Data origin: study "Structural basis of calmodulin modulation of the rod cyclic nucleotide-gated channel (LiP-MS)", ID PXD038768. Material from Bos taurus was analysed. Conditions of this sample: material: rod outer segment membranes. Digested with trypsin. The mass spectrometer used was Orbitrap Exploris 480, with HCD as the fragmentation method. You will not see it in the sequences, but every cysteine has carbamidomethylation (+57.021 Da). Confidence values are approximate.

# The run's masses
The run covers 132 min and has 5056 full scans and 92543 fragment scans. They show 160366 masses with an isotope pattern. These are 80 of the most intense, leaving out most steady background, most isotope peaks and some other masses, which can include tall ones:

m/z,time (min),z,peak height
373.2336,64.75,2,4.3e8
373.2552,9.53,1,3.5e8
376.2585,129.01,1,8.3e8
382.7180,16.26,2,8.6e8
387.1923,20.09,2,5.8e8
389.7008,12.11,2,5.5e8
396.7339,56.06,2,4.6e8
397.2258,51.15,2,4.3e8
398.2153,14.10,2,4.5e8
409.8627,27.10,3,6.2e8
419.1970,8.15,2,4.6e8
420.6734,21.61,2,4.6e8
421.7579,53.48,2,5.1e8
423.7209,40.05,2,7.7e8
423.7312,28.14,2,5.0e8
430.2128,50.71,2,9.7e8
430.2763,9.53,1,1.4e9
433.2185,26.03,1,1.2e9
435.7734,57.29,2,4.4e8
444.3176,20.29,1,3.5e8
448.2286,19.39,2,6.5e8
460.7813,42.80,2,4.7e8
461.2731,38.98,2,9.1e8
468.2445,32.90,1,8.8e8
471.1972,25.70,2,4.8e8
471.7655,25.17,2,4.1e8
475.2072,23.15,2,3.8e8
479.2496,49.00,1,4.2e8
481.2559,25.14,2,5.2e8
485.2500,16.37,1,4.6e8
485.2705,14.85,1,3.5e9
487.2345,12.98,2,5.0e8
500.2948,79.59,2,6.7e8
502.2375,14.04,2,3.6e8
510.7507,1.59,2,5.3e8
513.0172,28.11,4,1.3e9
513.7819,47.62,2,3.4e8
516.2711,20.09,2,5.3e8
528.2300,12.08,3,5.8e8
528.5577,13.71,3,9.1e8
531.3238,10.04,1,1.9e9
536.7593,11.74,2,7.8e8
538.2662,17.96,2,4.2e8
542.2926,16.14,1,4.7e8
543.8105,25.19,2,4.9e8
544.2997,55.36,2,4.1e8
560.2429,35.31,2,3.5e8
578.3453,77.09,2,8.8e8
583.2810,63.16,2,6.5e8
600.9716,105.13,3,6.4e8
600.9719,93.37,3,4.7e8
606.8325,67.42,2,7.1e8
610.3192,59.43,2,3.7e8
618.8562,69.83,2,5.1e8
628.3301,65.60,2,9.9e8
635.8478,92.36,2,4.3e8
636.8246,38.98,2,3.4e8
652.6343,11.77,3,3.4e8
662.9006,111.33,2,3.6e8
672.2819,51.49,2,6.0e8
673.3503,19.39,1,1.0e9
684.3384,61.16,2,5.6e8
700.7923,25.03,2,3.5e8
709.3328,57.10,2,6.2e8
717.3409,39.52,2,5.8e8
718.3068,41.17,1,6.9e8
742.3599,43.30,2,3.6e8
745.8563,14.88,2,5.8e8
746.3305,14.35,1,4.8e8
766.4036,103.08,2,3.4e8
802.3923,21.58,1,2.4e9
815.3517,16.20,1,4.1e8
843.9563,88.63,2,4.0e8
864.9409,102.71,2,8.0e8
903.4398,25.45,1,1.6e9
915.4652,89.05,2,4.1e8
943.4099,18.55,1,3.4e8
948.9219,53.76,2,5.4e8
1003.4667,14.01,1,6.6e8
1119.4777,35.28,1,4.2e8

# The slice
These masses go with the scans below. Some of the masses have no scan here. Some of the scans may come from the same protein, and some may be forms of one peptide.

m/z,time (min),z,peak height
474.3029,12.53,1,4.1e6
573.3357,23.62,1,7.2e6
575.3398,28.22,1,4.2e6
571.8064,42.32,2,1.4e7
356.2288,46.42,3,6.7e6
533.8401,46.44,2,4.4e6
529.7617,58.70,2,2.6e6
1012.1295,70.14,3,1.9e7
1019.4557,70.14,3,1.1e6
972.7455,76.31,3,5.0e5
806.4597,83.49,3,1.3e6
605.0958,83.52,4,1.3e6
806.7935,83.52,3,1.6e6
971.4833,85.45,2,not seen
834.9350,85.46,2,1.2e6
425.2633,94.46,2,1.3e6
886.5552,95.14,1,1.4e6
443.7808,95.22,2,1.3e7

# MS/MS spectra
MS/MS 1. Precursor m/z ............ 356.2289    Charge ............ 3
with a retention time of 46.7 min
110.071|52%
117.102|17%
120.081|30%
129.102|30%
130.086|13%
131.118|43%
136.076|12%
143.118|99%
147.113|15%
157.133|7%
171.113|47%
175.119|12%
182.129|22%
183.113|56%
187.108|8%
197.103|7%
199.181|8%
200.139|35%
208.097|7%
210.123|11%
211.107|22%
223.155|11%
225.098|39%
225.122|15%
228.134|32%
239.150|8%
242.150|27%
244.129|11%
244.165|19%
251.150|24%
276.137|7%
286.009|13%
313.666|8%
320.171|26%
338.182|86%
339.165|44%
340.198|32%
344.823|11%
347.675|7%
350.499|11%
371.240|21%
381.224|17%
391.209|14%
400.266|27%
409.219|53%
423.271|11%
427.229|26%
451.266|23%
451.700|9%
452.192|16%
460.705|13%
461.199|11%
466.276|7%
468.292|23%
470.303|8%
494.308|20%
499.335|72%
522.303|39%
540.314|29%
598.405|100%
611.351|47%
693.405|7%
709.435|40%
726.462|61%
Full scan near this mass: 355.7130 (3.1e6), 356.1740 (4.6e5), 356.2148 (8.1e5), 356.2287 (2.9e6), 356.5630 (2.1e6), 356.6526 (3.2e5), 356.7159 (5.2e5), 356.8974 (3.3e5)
Marked peaks: y1-H2O (129.102); y1-NH3 (130.086); y1 (147.113); b2-NH3 (225.122); b2 (242.150); y2 (244.165); y3 (400.266); b4-H2O (451.266); y4 (499.335); y5 (598.405); y6-NH3 (709.435); y6 (726.462)
Sequences that fit: {"LQVQVVRPK": "very high, 99%"}
Protein: Retinol-binding protein 3 (RBP3, P12661)

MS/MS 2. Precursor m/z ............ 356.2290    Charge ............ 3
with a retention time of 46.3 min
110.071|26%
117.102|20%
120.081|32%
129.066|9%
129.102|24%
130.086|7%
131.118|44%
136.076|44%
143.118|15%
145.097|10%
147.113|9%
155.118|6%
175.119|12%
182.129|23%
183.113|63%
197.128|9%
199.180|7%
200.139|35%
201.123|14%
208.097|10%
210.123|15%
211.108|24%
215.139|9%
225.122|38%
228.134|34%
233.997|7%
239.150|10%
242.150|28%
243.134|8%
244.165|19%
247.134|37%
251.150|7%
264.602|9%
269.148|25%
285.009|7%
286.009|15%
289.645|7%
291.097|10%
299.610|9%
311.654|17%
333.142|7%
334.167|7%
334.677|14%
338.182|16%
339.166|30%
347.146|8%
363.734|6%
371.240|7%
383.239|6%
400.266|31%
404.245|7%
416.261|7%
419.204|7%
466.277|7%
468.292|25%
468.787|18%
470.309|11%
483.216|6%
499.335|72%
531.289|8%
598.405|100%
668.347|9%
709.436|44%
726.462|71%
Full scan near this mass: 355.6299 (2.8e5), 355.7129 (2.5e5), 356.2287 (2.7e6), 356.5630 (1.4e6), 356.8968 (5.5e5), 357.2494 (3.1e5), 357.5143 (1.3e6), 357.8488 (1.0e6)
Same precursor as scan 1 and at about the same time. Shared peaks include scan 1's b2, y1, y2, y3, y4, y5 and y6.
Marked peaks: y1-H2O (129.102); y1-NH3 (130.086); y1 (147.113); b2-NH3 (225.122); b2 (242.150); y2 (244.165); y6++ (363.734); y3-NH3 (383.239); y3 (400.266); y8-NH3++ (468.787); y4 (499.335); y5 (598.405); y6-NH3 (709.436); y6 (726.462)
Sequences that fit: {"LQVQVVRPK": "very high, 99%"}
Protein: Retinol-binding protein 3 (RBP3, P12661)

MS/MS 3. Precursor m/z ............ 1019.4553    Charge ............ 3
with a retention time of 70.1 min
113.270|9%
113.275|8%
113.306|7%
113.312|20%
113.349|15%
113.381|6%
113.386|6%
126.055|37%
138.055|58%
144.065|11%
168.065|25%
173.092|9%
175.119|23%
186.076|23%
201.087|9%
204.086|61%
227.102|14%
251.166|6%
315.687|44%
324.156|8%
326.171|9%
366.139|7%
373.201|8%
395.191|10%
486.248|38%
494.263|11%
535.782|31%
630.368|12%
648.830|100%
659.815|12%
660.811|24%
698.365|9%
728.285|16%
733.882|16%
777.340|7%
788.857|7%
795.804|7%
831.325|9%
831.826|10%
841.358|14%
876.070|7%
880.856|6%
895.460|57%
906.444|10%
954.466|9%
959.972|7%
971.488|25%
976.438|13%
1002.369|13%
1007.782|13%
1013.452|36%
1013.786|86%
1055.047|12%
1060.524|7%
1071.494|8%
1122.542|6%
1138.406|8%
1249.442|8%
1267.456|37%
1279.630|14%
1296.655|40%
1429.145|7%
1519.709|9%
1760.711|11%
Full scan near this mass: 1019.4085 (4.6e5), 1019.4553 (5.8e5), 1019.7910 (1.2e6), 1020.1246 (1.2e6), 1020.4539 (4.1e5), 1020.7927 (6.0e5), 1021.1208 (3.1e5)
Marked peaks: a2 (173.092); y1 (175.119); b2 (201.087); EP internal (227.102); y4++ (251.166); y5++ (315.687); EPP internal (324.156); VPE internal (326.171); y6++ (373.201); PPEA internal (395.191); y8++ (486.248); PPEAV internal (494.263); y9++ (535.782); y5 (630.368); y11++ (648.830); y12++ (698.365); y13++ (733.882); y16++ (895.460); y8-NH3 (954.466); y17++ (959.972); y8 (971.488); y27+++ (976.438); prec-H2O+++ (1013.452); prec-NH3+++ (1013.786); b11 (1138.406); b12-H2O (1249.442); b12 (1267.456); y11-NH3 (1279.630); y11 (1296.655); b17 (1760.711)
Sequences that fit: {"EASSGPEEEAEEPPEAVPEVPEDEAVRR, carrying a sodium ion in place of a proton (+21.982 Da) at an undetermined site": "low, 40%"}
Protein: Retinol-binding protein 3 (RBP3, P12661), if the peptide is right

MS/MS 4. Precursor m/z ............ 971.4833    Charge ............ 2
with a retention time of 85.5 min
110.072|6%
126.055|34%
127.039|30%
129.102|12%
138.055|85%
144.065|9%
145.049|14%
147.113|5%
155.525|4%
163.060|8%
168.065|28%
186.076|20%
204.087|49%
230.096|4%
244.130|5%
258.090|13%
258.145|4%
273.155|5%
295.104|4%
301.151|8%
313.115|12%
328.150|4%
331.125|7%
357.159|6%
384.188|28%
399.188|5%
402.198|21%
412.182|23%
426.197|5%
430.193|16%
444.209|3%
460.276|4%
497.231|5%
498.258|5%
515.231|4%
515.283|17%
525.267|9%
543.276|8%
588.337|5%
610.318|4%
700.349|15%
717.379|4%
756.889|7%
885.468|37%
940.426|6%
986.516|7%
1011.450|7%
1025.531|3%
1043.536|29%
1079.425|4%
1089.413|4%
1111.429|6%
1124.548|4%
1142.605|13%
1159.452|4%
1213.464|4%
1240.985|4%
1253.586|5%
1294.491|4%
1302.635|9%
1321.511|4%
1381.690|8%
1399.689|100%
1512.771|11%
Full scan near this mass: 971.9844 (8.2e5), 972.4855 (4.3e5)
Marked peaks: y1-H2O (129.102); y1 (147.113); PC-CO internal (230.096); SGV internal (244.130); PC internal (258.090); y2-H2O (258.145); GSGV internal (301.151); b4-H2O (313.115); b4 (331.125); PCV internal (357.159); TPAE internal (399.188); a5 (402.198); b5-H2O (412.182); PAEQ internal (426.197); b5 (430.193); y4 (460.276); PCVGT internal (515.231); a6 (515.283); b6-H2O (525.267); b6 (543.276); y5 (588.337); PAEQAL internal (610.318); y13++ (700.349); y6 (717.379); y14++ (756.889); y8 (885.468); y9 (986.516); y10-H2O (1025.531); y10 (1043.536); y11 (1142.605); y12 (1302.635); y13-H2O (1381.690); y13 (1399.689); y14 (1512.771)
Sequences that fit: {"EGSGVLPCVGTPAEQALEK": "very high, 99%"}
Protein: Retinol-binding protein 3 (RBP3, P12661)

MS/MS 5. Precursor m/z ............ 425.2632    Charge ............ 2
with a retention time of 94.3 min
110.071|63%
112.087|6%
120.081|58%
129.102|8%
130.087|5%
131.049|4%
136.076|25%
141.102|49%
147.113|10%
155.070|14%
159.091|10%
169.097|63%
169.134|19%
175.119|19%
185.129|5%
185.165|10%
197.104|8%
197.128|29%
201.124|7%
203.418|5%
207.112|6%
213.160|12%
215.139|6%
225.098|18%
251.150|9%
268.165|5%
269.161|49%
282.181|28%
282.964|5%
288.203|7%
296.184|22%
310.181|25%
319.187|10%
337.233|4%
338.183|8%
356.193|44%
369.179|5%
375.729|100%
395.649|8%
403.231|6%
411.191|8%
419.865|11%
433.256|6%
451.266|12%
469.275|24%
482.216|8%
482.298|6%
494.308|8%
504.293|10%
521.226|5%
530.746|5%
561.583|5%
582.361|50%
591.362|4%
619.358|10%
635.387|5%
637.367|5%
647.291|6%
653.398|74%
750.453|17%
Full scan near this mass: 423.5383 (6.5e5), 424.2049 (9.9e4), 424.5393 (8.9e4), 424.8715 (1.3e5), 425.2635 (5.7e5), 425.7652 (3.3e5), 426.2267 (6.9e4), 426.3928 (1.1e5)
Marked peaks: Imm-H (110.071); PA-CO internal (141.102); PA internal (169.097); a2 (169.134); AL internal (185.129); SH-CO internal (197.104); b2 (197.128); LS internal (201.124); SH internal (225.098); y2-H2O (251.150); b3 (268.165); y2 (269.161); PAL internal (282.181); y3-H2O (338.183); y3 (356.193); y7++ (375.729); y4-H2O (451.266); y4 (469.275); PALLS internal (482.298); y5 (582.361); PALLSH internal (619.358); y6-H2O (635.387); y6 (653.398); y7 (750.453)
Sequences that fit: {"VPALLSHL": "very high, 99%"}
Protein: Retinol-binding protein 3 (RBP3, P12661)

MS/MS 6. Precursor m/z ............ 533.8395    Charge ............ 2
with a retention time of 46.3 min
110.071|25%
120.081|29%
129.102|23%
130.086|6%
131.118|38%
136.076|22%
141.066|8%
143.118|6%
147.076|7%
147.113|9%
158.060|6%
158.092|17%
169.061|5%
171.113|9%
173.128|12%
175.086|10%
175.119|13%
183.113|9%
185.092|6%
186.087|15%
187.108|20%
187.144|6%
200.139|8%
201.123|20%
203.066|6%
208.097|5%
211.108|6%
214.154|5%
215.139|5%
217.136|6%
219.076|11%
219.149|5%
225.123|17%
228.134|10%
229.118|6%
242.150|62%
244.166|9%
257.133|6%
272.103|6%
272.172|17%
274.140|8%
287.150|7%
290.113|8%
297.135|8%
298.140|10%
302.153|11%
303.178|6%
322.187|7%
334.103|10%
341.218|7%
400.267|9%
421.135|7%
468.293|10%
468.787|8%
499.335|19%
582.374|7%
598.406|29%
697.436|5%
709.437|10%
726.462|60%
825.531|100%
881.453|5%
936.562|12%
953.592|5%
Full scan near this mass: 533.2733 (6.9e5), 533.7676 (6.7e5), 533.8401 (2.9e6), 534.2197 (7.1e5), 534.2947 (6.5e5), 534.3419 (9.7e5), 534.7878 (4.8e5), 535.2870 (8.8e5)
Same neutral mass as scan 1, in a different charge state and at about the same time. Recurring here: that scan's b2, y1, y2, y3, y4, y5 and y6.
Marked peaks: y1-H2O (129.102); y1-NH3 (130.086); y1 (147.113); QV-CO internal (200.139); a2 (214.154); b2-NH3 (225.123); QV internal (228.134); b2 (242.150); y2 (244.166); b3 (341.218); y3 (400.267); y8-NH3++ (468.787); y4 (499.335); y5 (598.406); y6-NH3 (709.437); y6 (726.462); y7 (825.531); y8-NH3 (936.562); y8 (953.592)
Sequences that fit: {"LQVQVVRPK": "very high, 99%"}
Protein: Retinol-binding protein 3 (RBP3, P12661)

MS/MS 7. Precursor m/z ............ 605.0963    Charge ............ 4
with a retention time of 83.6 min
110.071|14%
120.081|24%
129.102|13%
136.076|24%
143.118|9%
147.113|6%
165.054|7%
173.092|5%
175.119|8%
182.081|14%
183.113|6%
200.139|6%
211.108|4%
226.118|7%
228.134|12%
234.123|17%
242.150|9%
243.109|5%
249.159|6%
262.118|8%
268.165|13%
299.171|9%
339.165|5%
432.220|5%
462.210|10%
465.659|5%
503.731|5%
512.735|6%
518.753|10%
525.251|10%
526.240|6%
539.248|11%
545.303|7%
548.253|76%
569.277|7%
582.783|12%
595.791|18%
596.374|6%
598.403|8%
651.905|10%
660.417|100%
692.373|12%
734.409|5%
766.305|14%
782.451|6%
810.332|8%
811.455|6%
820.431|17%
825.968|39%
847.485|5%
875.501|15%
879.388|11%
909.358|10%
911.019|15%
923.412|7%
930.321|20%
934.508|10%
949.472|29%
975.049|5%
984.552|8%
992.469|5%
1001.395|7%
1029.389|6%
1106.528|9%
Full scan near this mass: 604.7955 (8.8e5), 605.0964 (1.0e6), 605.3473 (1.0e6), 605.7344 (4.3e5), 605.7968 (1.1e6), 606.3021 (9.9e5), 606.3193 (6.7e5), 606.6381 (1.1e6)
Marked peaks: y1-H2O (129.102); y1 (147.113); y5+++ (200.139); b2-NH3 (211.108); b2 (228.134); AGL internal (242.150); NAG internal (243.109); b3 (299.171); b4-NH3 (339.165); y5 (598.403); y11-NH3++ (651.905); y11++ (660.417); y13++ (782.451); y14++ (825.968); y15++ (875.501); y16++ (911.019); y17++ (975.049)
Sequences that fit: {"LNAGLQAVSEDPRLQVQVVRPK": "high, 90%"}
Protein: Retinol-binding protein 3 (RBP3, P12661)

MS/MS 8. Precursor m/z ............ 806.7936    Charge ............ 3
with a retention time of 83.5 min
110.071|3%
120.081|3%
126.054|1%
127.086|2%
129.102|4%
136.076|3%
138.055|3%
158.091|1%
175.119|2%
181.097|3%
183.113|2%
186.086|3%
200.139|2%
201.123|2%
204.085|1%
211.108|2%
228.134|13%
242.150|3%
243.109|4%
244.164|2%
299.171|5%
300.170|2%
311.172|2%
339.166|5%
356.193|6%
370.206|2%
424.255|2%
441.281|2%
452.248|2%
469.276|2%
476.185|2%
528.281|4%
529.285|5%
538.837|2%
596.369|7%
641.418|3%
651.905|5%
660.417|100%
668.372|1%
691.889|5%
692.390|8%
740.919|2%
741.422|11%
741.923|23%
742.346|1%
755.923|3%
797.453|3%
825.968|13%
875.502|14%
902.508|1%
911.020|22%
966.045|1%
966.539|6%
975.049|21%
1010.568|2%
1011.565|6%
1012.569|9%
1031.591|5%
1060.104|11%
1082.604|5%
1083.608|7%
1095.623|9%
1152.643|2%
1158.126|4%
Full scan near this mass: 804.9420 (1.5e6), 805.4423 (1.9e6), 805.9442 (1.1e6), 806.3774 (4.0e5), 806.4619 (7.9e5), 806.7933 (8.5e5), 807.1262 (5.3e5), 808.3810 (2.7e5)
Marked peaks: y1-H2O (129.102); NA-CO internal (158.091); NA internal (186.086); a2 (200.139); b2-NH3 (211.108); b2 (228.134); LQ internal (242.150); NAG internal (243.109); y2 (244.164); b3 (299.171); b4-NH3 (339.166); b4 (356.193); AGLQ internal (370.206); a5 (441.281); b5-NH3 (452.248); b5 (469.276); y11-NH3++ (651.905); y11++ (660.417); b7 (668.372); y14++ (825.968); y15++ (875.502); y16-NH3++ (902.508); y16++ (911.020); y17-H2O++ (966.045); y17-NH3++ (966.539); y17++ (975.049); y18++ (1031.591); y19++ (1060.104); y20++ (1095.623); y21++ (1152.643)
Sequences that fit: {"LNAGLQAVSEDPRLQVQVVRPK with an M+1 precursor": "high, 90%"}
Protein: Retinol-binding protein 3 (RBP3, P12661)

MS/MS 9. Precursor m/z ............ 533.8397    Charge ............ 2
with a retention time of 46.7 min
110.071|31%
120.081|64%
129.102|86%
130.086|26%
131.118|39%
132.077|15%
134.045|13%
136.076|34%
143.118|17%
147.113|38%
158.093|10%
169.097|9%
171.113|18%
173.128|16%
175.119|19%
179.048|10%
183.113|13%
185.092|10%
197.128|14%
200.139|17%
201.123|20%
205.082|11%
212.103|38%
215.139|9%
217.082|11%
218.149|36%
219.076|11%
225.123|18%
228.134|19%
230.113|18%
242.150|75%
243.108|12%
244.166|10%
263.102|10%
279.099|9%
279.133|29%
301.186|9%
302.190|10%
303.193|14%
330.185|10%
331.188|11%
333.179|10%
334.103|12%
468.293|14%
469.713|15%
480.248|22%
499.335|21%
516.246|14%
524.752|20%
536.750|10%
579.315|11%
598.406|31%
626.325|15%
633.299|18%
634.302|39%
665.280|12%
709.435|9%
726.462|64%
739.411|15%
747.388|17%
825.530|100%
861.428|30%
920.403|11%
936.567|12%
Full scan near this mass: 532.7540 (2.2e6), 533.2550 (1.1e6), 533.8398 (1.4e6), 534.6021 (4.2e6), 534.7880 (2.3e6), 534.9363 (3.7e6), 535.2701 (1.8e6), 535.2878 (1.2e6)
Same neutral mass as scan 1, at another charge and at about the same time. The peaks in common include that scan's b2, y1, y2, y4, y5 and y6.
Marked peaks: y1-H2O (129.102); y1-NH3 (130.086); y1 (147.113); b2-NH3 (225.123); b2 (242.150); y2 (244.166); y4 (499.335); y5 (598.406); y6-NH3 (709.435); y6 (726.462); y7 (825.530); y8-NH3 (936.567)
Sequences that fit: {"LQVQVVRPK": "very high, 99%"}
Protein: Retinol-binding protein 3 (RBP3, P12661)

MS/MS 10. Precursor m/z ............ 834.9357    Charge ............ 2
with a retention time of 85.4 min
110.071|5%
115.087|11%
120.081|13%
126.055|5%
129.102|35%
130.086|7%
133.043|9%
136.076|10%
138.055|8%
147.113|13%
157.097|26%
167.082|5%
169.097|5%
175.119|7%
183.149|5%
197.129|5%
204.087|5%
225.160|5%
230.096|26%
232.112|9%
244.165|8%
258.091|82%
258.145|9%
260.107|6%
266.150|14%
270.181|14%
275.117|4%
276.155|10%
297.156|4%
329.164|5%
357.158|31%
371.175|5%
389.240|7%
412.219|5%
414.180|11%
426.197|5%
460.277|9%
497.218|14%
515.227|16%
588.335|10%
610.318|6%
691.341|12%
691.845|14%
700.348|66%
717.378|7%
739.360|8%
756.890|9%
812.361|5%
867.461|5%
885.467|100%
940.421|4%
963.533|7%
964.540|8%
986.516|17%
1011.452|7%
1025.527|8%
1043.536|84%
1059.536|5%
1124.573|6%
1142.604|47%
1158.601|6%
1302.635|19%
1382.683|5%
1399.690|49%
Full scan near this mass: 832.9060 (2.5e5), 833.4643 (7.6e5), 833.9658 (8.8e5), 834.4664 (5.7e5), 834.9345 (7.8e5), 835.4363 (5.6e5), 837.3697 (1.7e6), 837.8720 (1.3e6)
Against scan 4, the neutral mass is about 273.10 Da lighter. Shared peaks include that scan's y8, y9, y10, y11, y12, y13, y13++ and y14++. Shifted by that mass: that scan's b5 to 157.097 (b2 here), b6 to 270.181 (b3 here).
Marked peaks: a2 (129.102); y1-NH3 (130.086); Imm-C(cam) (133.043); y1 (147.113); b2 (157.097); PA internal (169.097); PC-CO internal (230.096); CV-CO internal (232.112); PC internal (258.091); y2-H2O (258.145); CV internal (260.107); b3 (270.181); y2 (276.155); PCV internal (357.158); LPC internal (371.175); y3 (389.240); PCVG internal (414.180); PAEQ internal (426.197); y4 (460.277); PCVGT internal (515.227); y5 (588.335); PAEQAL internal (610.318); y13-H2O++ (691.341); y13-H2O++ 13C (691.845); y13++ (700.348); y6 (717.378); y14++ (756.890); y8-H2O (867.461); y8 (885.467); y9 (986.516); y10-H2O (1025.527); y10 (1043.536); y11 (1142.604); y12 (1302.635); y13 (1399.690)
Sequences that fit: {"GVLPCVGTPAEQALEK": "very high, 99%"}
Protein: Retinol-binding protein 3 (RBP3, P12661)

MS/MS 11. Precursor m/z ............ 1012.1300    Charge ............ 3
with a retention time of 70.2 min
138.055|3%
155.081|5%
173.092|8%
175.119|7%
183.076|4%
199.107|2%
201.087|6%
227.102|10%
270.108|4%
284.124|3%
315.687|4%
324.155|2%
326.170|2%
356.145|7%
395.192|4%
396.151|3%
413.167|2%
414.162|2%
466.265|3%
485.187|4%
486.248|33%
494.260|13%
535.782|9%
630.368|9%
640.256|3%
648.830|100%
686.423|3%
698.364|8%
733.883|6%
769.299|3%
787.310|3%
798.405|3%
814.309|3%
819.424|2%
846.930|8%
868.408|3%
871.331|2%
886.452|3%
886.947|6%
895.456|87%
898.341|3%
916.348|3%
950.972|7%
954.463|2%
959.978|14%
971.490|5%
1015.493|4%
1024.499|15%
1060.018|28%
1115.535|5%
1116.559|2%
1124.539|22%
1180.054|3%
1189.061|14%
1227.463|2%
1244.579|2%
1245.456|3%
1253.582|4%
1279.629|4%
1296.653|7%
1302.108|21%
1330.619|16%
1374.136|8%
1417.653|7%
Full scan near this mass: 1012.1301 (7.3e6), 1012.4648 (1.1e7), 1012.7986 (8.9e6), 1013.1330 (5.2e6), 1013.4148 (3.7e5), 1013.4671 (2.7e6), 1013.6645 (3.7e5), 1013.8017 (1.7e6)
Marked peaks: GP internal (155.081); a2 (173.092); y1 (175.119); b2-H2O (183.076); PE-CO internal (199.107); b2 (201.087); PE internal (227.102); b3-H2O (270.108); GPE internal (284.124); y5++ (315.687); EPP internal (324.155); VPE internal (326.170); PEE internal (356.145); PPEA internal (395.192); GPEE internal (413.167); b5-H2O (414.162); PEEE internal (485.187); y8++ (486.248); PPEAV internal (494.260); y9++ (535.782); y5 (630.368); b7-H2O (640.256); y11++ (648.830); y12++ (698.364); y13++ (733.883); b8-H2O (769.299); b8 (787.310); y14++ (798.405); y15++ (846.930); y16-H2O++ (886.452); y16-NH3++ (886.947); y16++ (895.456); b9-H2O (898.341); b9 (916.348); y17-H2O++ (950.972); y8-NH3 (954.463); y17++ (959.978); y8 (971.490); y18-H2O++ (1015.493); y18++ (1024.499); y19++ (1060.018); y20-H2O++ (1115.535); y20++ (1124.539); y21-H2O++ (1180.054); y21++ (1189.061); b12-H2O (1227.463); y22-H2O++ (1244.579); y22++ (1253.582); y11-NH3 (1279.629); y11 (1296.653); y23++ (1302.108); y24++ (1330.619); y25++ (1374.136); y26++ (1417.653)
Sequences that fit: {"EASSGPEEEAEEPPEAVPEVPEDEAVRR": "very high, 99%"}
Protein: Retinol-binding protein 3 (RBP3, P12661)

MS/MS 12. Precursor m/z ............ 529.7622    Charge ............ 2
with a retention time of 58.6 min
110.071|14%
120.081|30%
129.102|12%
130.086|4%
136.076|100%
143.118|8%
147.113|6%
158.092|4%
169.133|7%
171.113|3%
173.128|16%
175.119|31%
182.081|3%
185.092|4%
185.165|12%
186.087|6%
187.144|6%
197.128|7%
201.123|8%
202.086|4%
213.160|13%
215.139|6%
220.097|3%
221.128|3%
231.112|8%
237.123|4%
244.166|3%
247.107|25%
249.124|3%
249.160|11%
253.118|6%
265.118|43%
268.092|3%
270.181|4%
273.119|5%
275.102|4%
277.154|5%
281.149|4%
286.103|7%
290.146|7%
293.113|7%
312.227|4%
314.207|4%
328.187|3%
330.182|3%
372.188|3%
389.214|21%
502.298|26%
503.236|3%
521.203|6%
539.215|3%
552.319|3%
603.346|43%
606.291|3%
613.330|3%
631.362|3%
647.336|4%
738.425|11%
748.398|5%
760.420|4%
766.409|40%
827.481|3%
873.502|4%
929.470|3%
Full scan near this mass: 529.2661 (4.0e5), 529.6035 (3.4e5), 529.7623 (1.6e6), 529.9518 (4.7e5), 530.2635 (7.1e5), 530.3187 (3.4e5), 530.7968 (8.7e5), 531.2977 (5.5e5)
Marked peaks: Imm-Y (136.076); y1-NH3 (158.092); y1 (175.119); LV-CO internal (185.165); TL-CO internal (187.144); TL-H2O internal (197.128); LV internal (213.160); TL internal (215.139); a2 (265.118); y2-NH3 (273.119); b2-H2O (275.102); y2 (290.146); b2 (293.113); TLV internal (314.207); LVD internal (328.187); y3-NH3 (372.188); y3 (389.214); y4 (502.298); b4-H2O (539.215); y5 (603.346); y6-H2O (748.398); y6 (766.409); y7 (929.470)
Sequences that fit: {"EYYTLVDR": "very high, 99%"}
Protein: Retinol-binding protein 3 (RBP3, P12661)

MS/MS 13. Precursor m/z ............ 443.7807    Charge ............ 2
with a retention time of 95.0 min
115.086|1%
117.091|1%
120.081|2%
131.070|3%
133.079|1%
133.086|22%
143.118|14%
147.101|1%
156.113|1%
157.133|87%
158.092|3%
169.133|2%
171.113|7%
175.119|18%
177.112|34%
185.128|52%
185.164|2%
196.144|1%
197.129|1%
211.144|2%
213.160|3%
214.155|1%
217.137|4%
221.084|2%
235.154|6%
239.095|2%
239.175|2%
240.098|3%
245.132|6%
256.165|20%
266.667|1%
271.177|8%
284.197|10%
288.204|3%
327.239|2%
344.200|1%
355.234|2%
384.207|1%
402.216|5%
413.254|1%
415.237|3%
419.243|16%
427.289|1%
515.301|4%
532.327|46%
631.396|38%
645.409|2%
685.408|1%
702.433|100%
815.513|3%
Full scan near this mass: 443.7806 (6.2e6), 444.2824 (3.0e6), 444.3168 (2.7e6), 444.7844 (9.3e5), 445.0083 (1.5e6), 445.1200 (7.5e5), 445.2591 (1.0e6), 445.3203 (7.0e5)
Marked peaks: AV-CO internal (143.118); a2 (157.133); y1-NH3 (158.092); AV internal (171.113); y1 (175.119); b2 (185.128); VL-CO internal (185.164); VL internal (213.160); LM-CO internal (217.137); LM internal (245.132); b3 (256.165); y4++ (266.667); y2-NH3 (271.177); LAV internal (284.197); y2 (288.204); a4 (327.239); VLM internal (344.200); b4 (355.234); y3-NH3 (402.216); AVLM internal (415.237); y3 (419.243); y4-NH3 (515.301); y4 (532.327); y5 (631.396); y6-NH3 (685.408); y6 (702.433); y7 (815.513)
Sequences that fit: {"ALAVLMLR": "very high, 98%"}
Protein: Retinol-binding protein 3 (RBP3, P12661)

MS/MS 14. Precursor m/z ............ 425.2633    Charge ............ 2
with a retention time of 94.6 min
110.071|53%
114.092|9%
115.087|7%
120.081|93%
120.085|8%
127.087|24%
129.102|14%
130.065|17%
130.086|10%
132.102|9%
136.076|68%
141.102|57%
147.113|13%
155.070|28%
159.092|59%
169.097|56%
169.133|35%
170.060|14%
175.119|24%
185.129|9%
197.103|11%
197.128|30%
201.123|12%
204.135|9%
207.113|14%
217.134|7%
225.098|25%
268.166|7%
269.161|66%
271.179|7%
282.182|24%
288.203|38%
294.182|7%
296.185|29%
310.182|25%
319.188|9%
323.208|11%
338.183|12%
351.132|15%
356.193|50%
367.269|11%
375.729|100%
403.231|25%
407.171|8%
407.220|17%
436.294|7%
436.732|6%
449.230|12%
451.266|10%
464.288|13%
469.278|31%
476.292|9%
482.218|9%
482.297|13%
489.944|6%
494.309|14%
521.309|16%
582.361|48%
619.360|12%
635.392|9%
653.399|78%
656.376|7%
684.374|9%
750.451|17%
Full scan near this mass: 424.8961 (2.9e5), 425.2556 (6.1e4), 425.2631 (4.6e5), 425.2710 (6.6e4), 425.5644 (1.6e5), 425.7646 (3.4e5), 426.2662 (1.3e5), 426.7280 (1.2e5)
The same precursor as scan 5 and at about the same time. The peaks in common include that scan's b3, y2, y3, y4, y5, y6, y7 and y7++.
Marked peaks: Imm-H (110.071); y1-H2O (114.092); y1 (132.102); a2 (169.133); b2 (197.128); b3 (268.166); y2 (269.161); PAL internal (282.182); y3-H2O (338.183); y3 (356.193); y7++ (375.729); y4-H2O (451.266); y4 (469.278); PALLS internal (482.297); y5 (582.361); PALLSH internal (619.360); y6-H2O (635.392); y6 (653.399); y7 (750.451)
Sequences that fit: {"VPALLSHL": "very high, 99%"}
Protein: Retinol-binding protein 3 (RBP3, P12661)

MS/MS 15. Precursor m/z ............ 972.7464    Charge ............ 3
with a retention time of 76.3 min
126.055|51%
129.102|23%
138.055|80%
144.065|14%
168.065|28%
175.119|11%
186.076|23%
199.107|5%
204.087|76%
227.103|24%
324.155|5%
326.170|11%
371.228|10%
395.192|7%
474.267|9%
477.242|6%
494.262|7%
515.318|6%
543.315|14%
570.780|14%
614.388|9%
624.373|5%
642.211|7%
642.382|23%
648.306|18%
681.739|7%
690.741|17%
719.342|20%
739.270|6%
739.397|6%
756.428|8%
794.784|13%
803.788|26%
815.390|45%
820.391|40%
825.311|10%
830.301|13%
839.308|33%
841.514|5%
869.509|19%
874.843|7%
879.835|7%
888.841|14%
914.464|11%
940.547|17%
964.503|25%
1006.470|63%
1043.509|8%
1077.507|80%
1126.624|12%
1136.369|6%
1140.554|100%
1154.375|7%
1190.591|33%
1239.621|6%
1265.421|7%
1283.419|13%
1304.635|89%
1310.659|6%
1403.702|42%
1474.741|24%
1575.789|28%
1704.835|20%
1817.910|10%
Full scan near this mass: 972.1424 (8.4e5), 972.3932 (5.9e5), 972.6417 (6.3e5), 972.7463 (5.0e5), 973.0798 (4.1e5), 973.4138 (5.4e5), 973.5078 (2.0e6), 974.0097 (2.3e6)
Marked peaks: y1 (175.119); y4 (474.267); y10++ (570.780); y7 (815.390); y8 (914.464); y9 (1043.509); b11-H2O (1136.369); y10 (1140.554); b11 (1154.375); y11 (1239.621); b12-H2O (1265.421); b12 (1283.419); y12 (1310.659)
Sequences that fit: {"EASSGPEEEAEEPPEAVPEVPEDEAVR with a calcium ion in place of two protons (+37.947 Da); the site is not settled": "low, 40%"}
Protein: Retinol-binding protein 3 (RBP3, P12661), if the peptide is right

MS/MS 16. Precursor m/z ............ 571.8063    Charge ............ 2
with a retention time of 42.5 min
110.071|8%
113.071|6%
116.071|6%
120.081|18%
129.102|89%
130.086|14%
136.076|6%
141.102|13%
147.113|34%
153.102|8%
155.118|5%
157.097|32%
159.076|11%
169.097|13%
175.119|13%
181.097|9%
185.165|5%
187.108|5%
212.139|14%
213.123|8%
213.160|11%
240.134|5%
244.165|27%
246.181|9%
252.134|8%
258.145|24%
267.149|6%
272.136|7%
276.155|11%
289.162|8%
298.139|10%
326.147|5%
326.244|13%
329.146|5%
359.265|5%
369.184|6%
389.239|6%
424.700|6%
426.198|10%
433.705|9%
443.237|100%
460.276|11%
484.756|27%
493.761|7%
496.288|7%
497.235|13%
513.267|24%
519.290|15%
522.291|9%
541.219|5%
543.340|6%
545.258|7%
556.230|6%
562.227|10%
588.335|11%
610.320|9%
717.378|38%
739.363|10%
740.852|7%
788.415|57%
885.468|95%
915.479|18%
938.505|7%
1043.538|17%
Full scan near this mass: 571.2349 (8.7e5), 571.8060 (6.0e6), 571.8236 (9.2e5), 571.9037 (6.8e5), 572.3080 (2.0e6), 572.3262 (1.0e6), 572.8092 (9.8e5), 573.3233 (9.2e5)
Against scan 10, this peptide measures about 526.26 Da lighter. Recurring here: scan 10's y1, y2, y3, y4, y5, y6, y8 and y10. Moved by the same mass, divided by the ion's charge: that scan's y14++ to 493.761 (y9++ here).
Marked peaks: a2 (129.102); y1-NH3 (130.086); PA-CO internal (141.102); y1 (147.113); b2 (157.097); GT internal (159.076); PA internal (169.097); b3-H2O (240.134); b3 (258.145); y2 (276.155); PAE internal (298.139); AEQ internal (329.146); y3 (389.239); PAEQ internal (426.198); y8++ (443.237); y4 (460.276); y9-H2O++ (484.756); y9++ (493.761); PAEQA internal (497.235); y10-H2O++ (513.267); y5 (588.335); PAEQAL internal (610.320); y6 (717.378); y7 (788.415); y8 (885.468); y10 (1043.538)
Sequences that fit: {"VGTPAEQALEK": "very high, 99%"}
Protein: Retinol-binding protein 3 (RBP3, P12661)

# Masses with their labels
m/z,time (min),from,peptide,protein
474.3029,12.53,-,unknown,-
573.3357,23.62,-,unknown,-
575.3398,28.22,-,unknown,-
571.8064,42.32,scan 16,VGTPAEQALEK,RBP3
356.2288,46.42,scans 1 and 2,LQVQVVRPK,RBP3
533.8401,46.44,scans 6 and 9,LQVQVVRPK,RBP3
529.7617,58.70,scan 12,EYYTLVDR,RBP3
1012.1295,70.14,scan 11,EASSGPEEEAEEPPEAVPEVPEDEAVRR,RBP3
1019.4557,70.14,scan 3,EASSGPEEEAEEPPEAVPEVPEDEAVRR with a sodium ion in place of a proton (+21.982 Da); the site is not settled (only a guess),"RBP3, if the peptide is right"
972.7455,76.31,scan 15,"EASSGPEEEAEEPPEAVPEVPEDEAVR, carrying a calcium ion in place of two protons (+37.947 Da) at an undetermined site (only a guess)","RBP3, if the peptide is right"
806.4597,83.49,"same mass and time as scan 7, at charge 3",LNAGLQAVSEDPRLQVQVVRPK,RBP3
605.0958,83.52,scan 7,LNAGLQAVSEDPRLQVQVVRPK,RBP3
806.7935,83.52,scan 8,LNAGLQAVSEDPRLQVQVVRPK with an M+1 precursor,RBP3
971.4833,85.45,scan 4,EGSGVLPCVGTPAEQALEK,RBP3
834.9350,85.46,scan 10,GVLPCVGTPAEQALEK,RBP3
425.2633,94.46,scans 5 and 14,VPALLSHL,RBP3
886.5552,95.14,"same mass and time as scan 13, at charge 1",ALAVLMLR,RBP3
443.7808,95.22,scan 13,ALAVLMLR,RBP3

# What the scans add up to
- Scans 1, 2, 4, 5, 6, 7, 8, 9, 10, 11, 12, 13, 14 and 16: 9 peptides of Retinol-binding protein 3 (RBP3, P12661). These scans cover residues 297-323, 339-354 and 372-421 of its 1286 residues. Scans 3 and 15 may belong here too.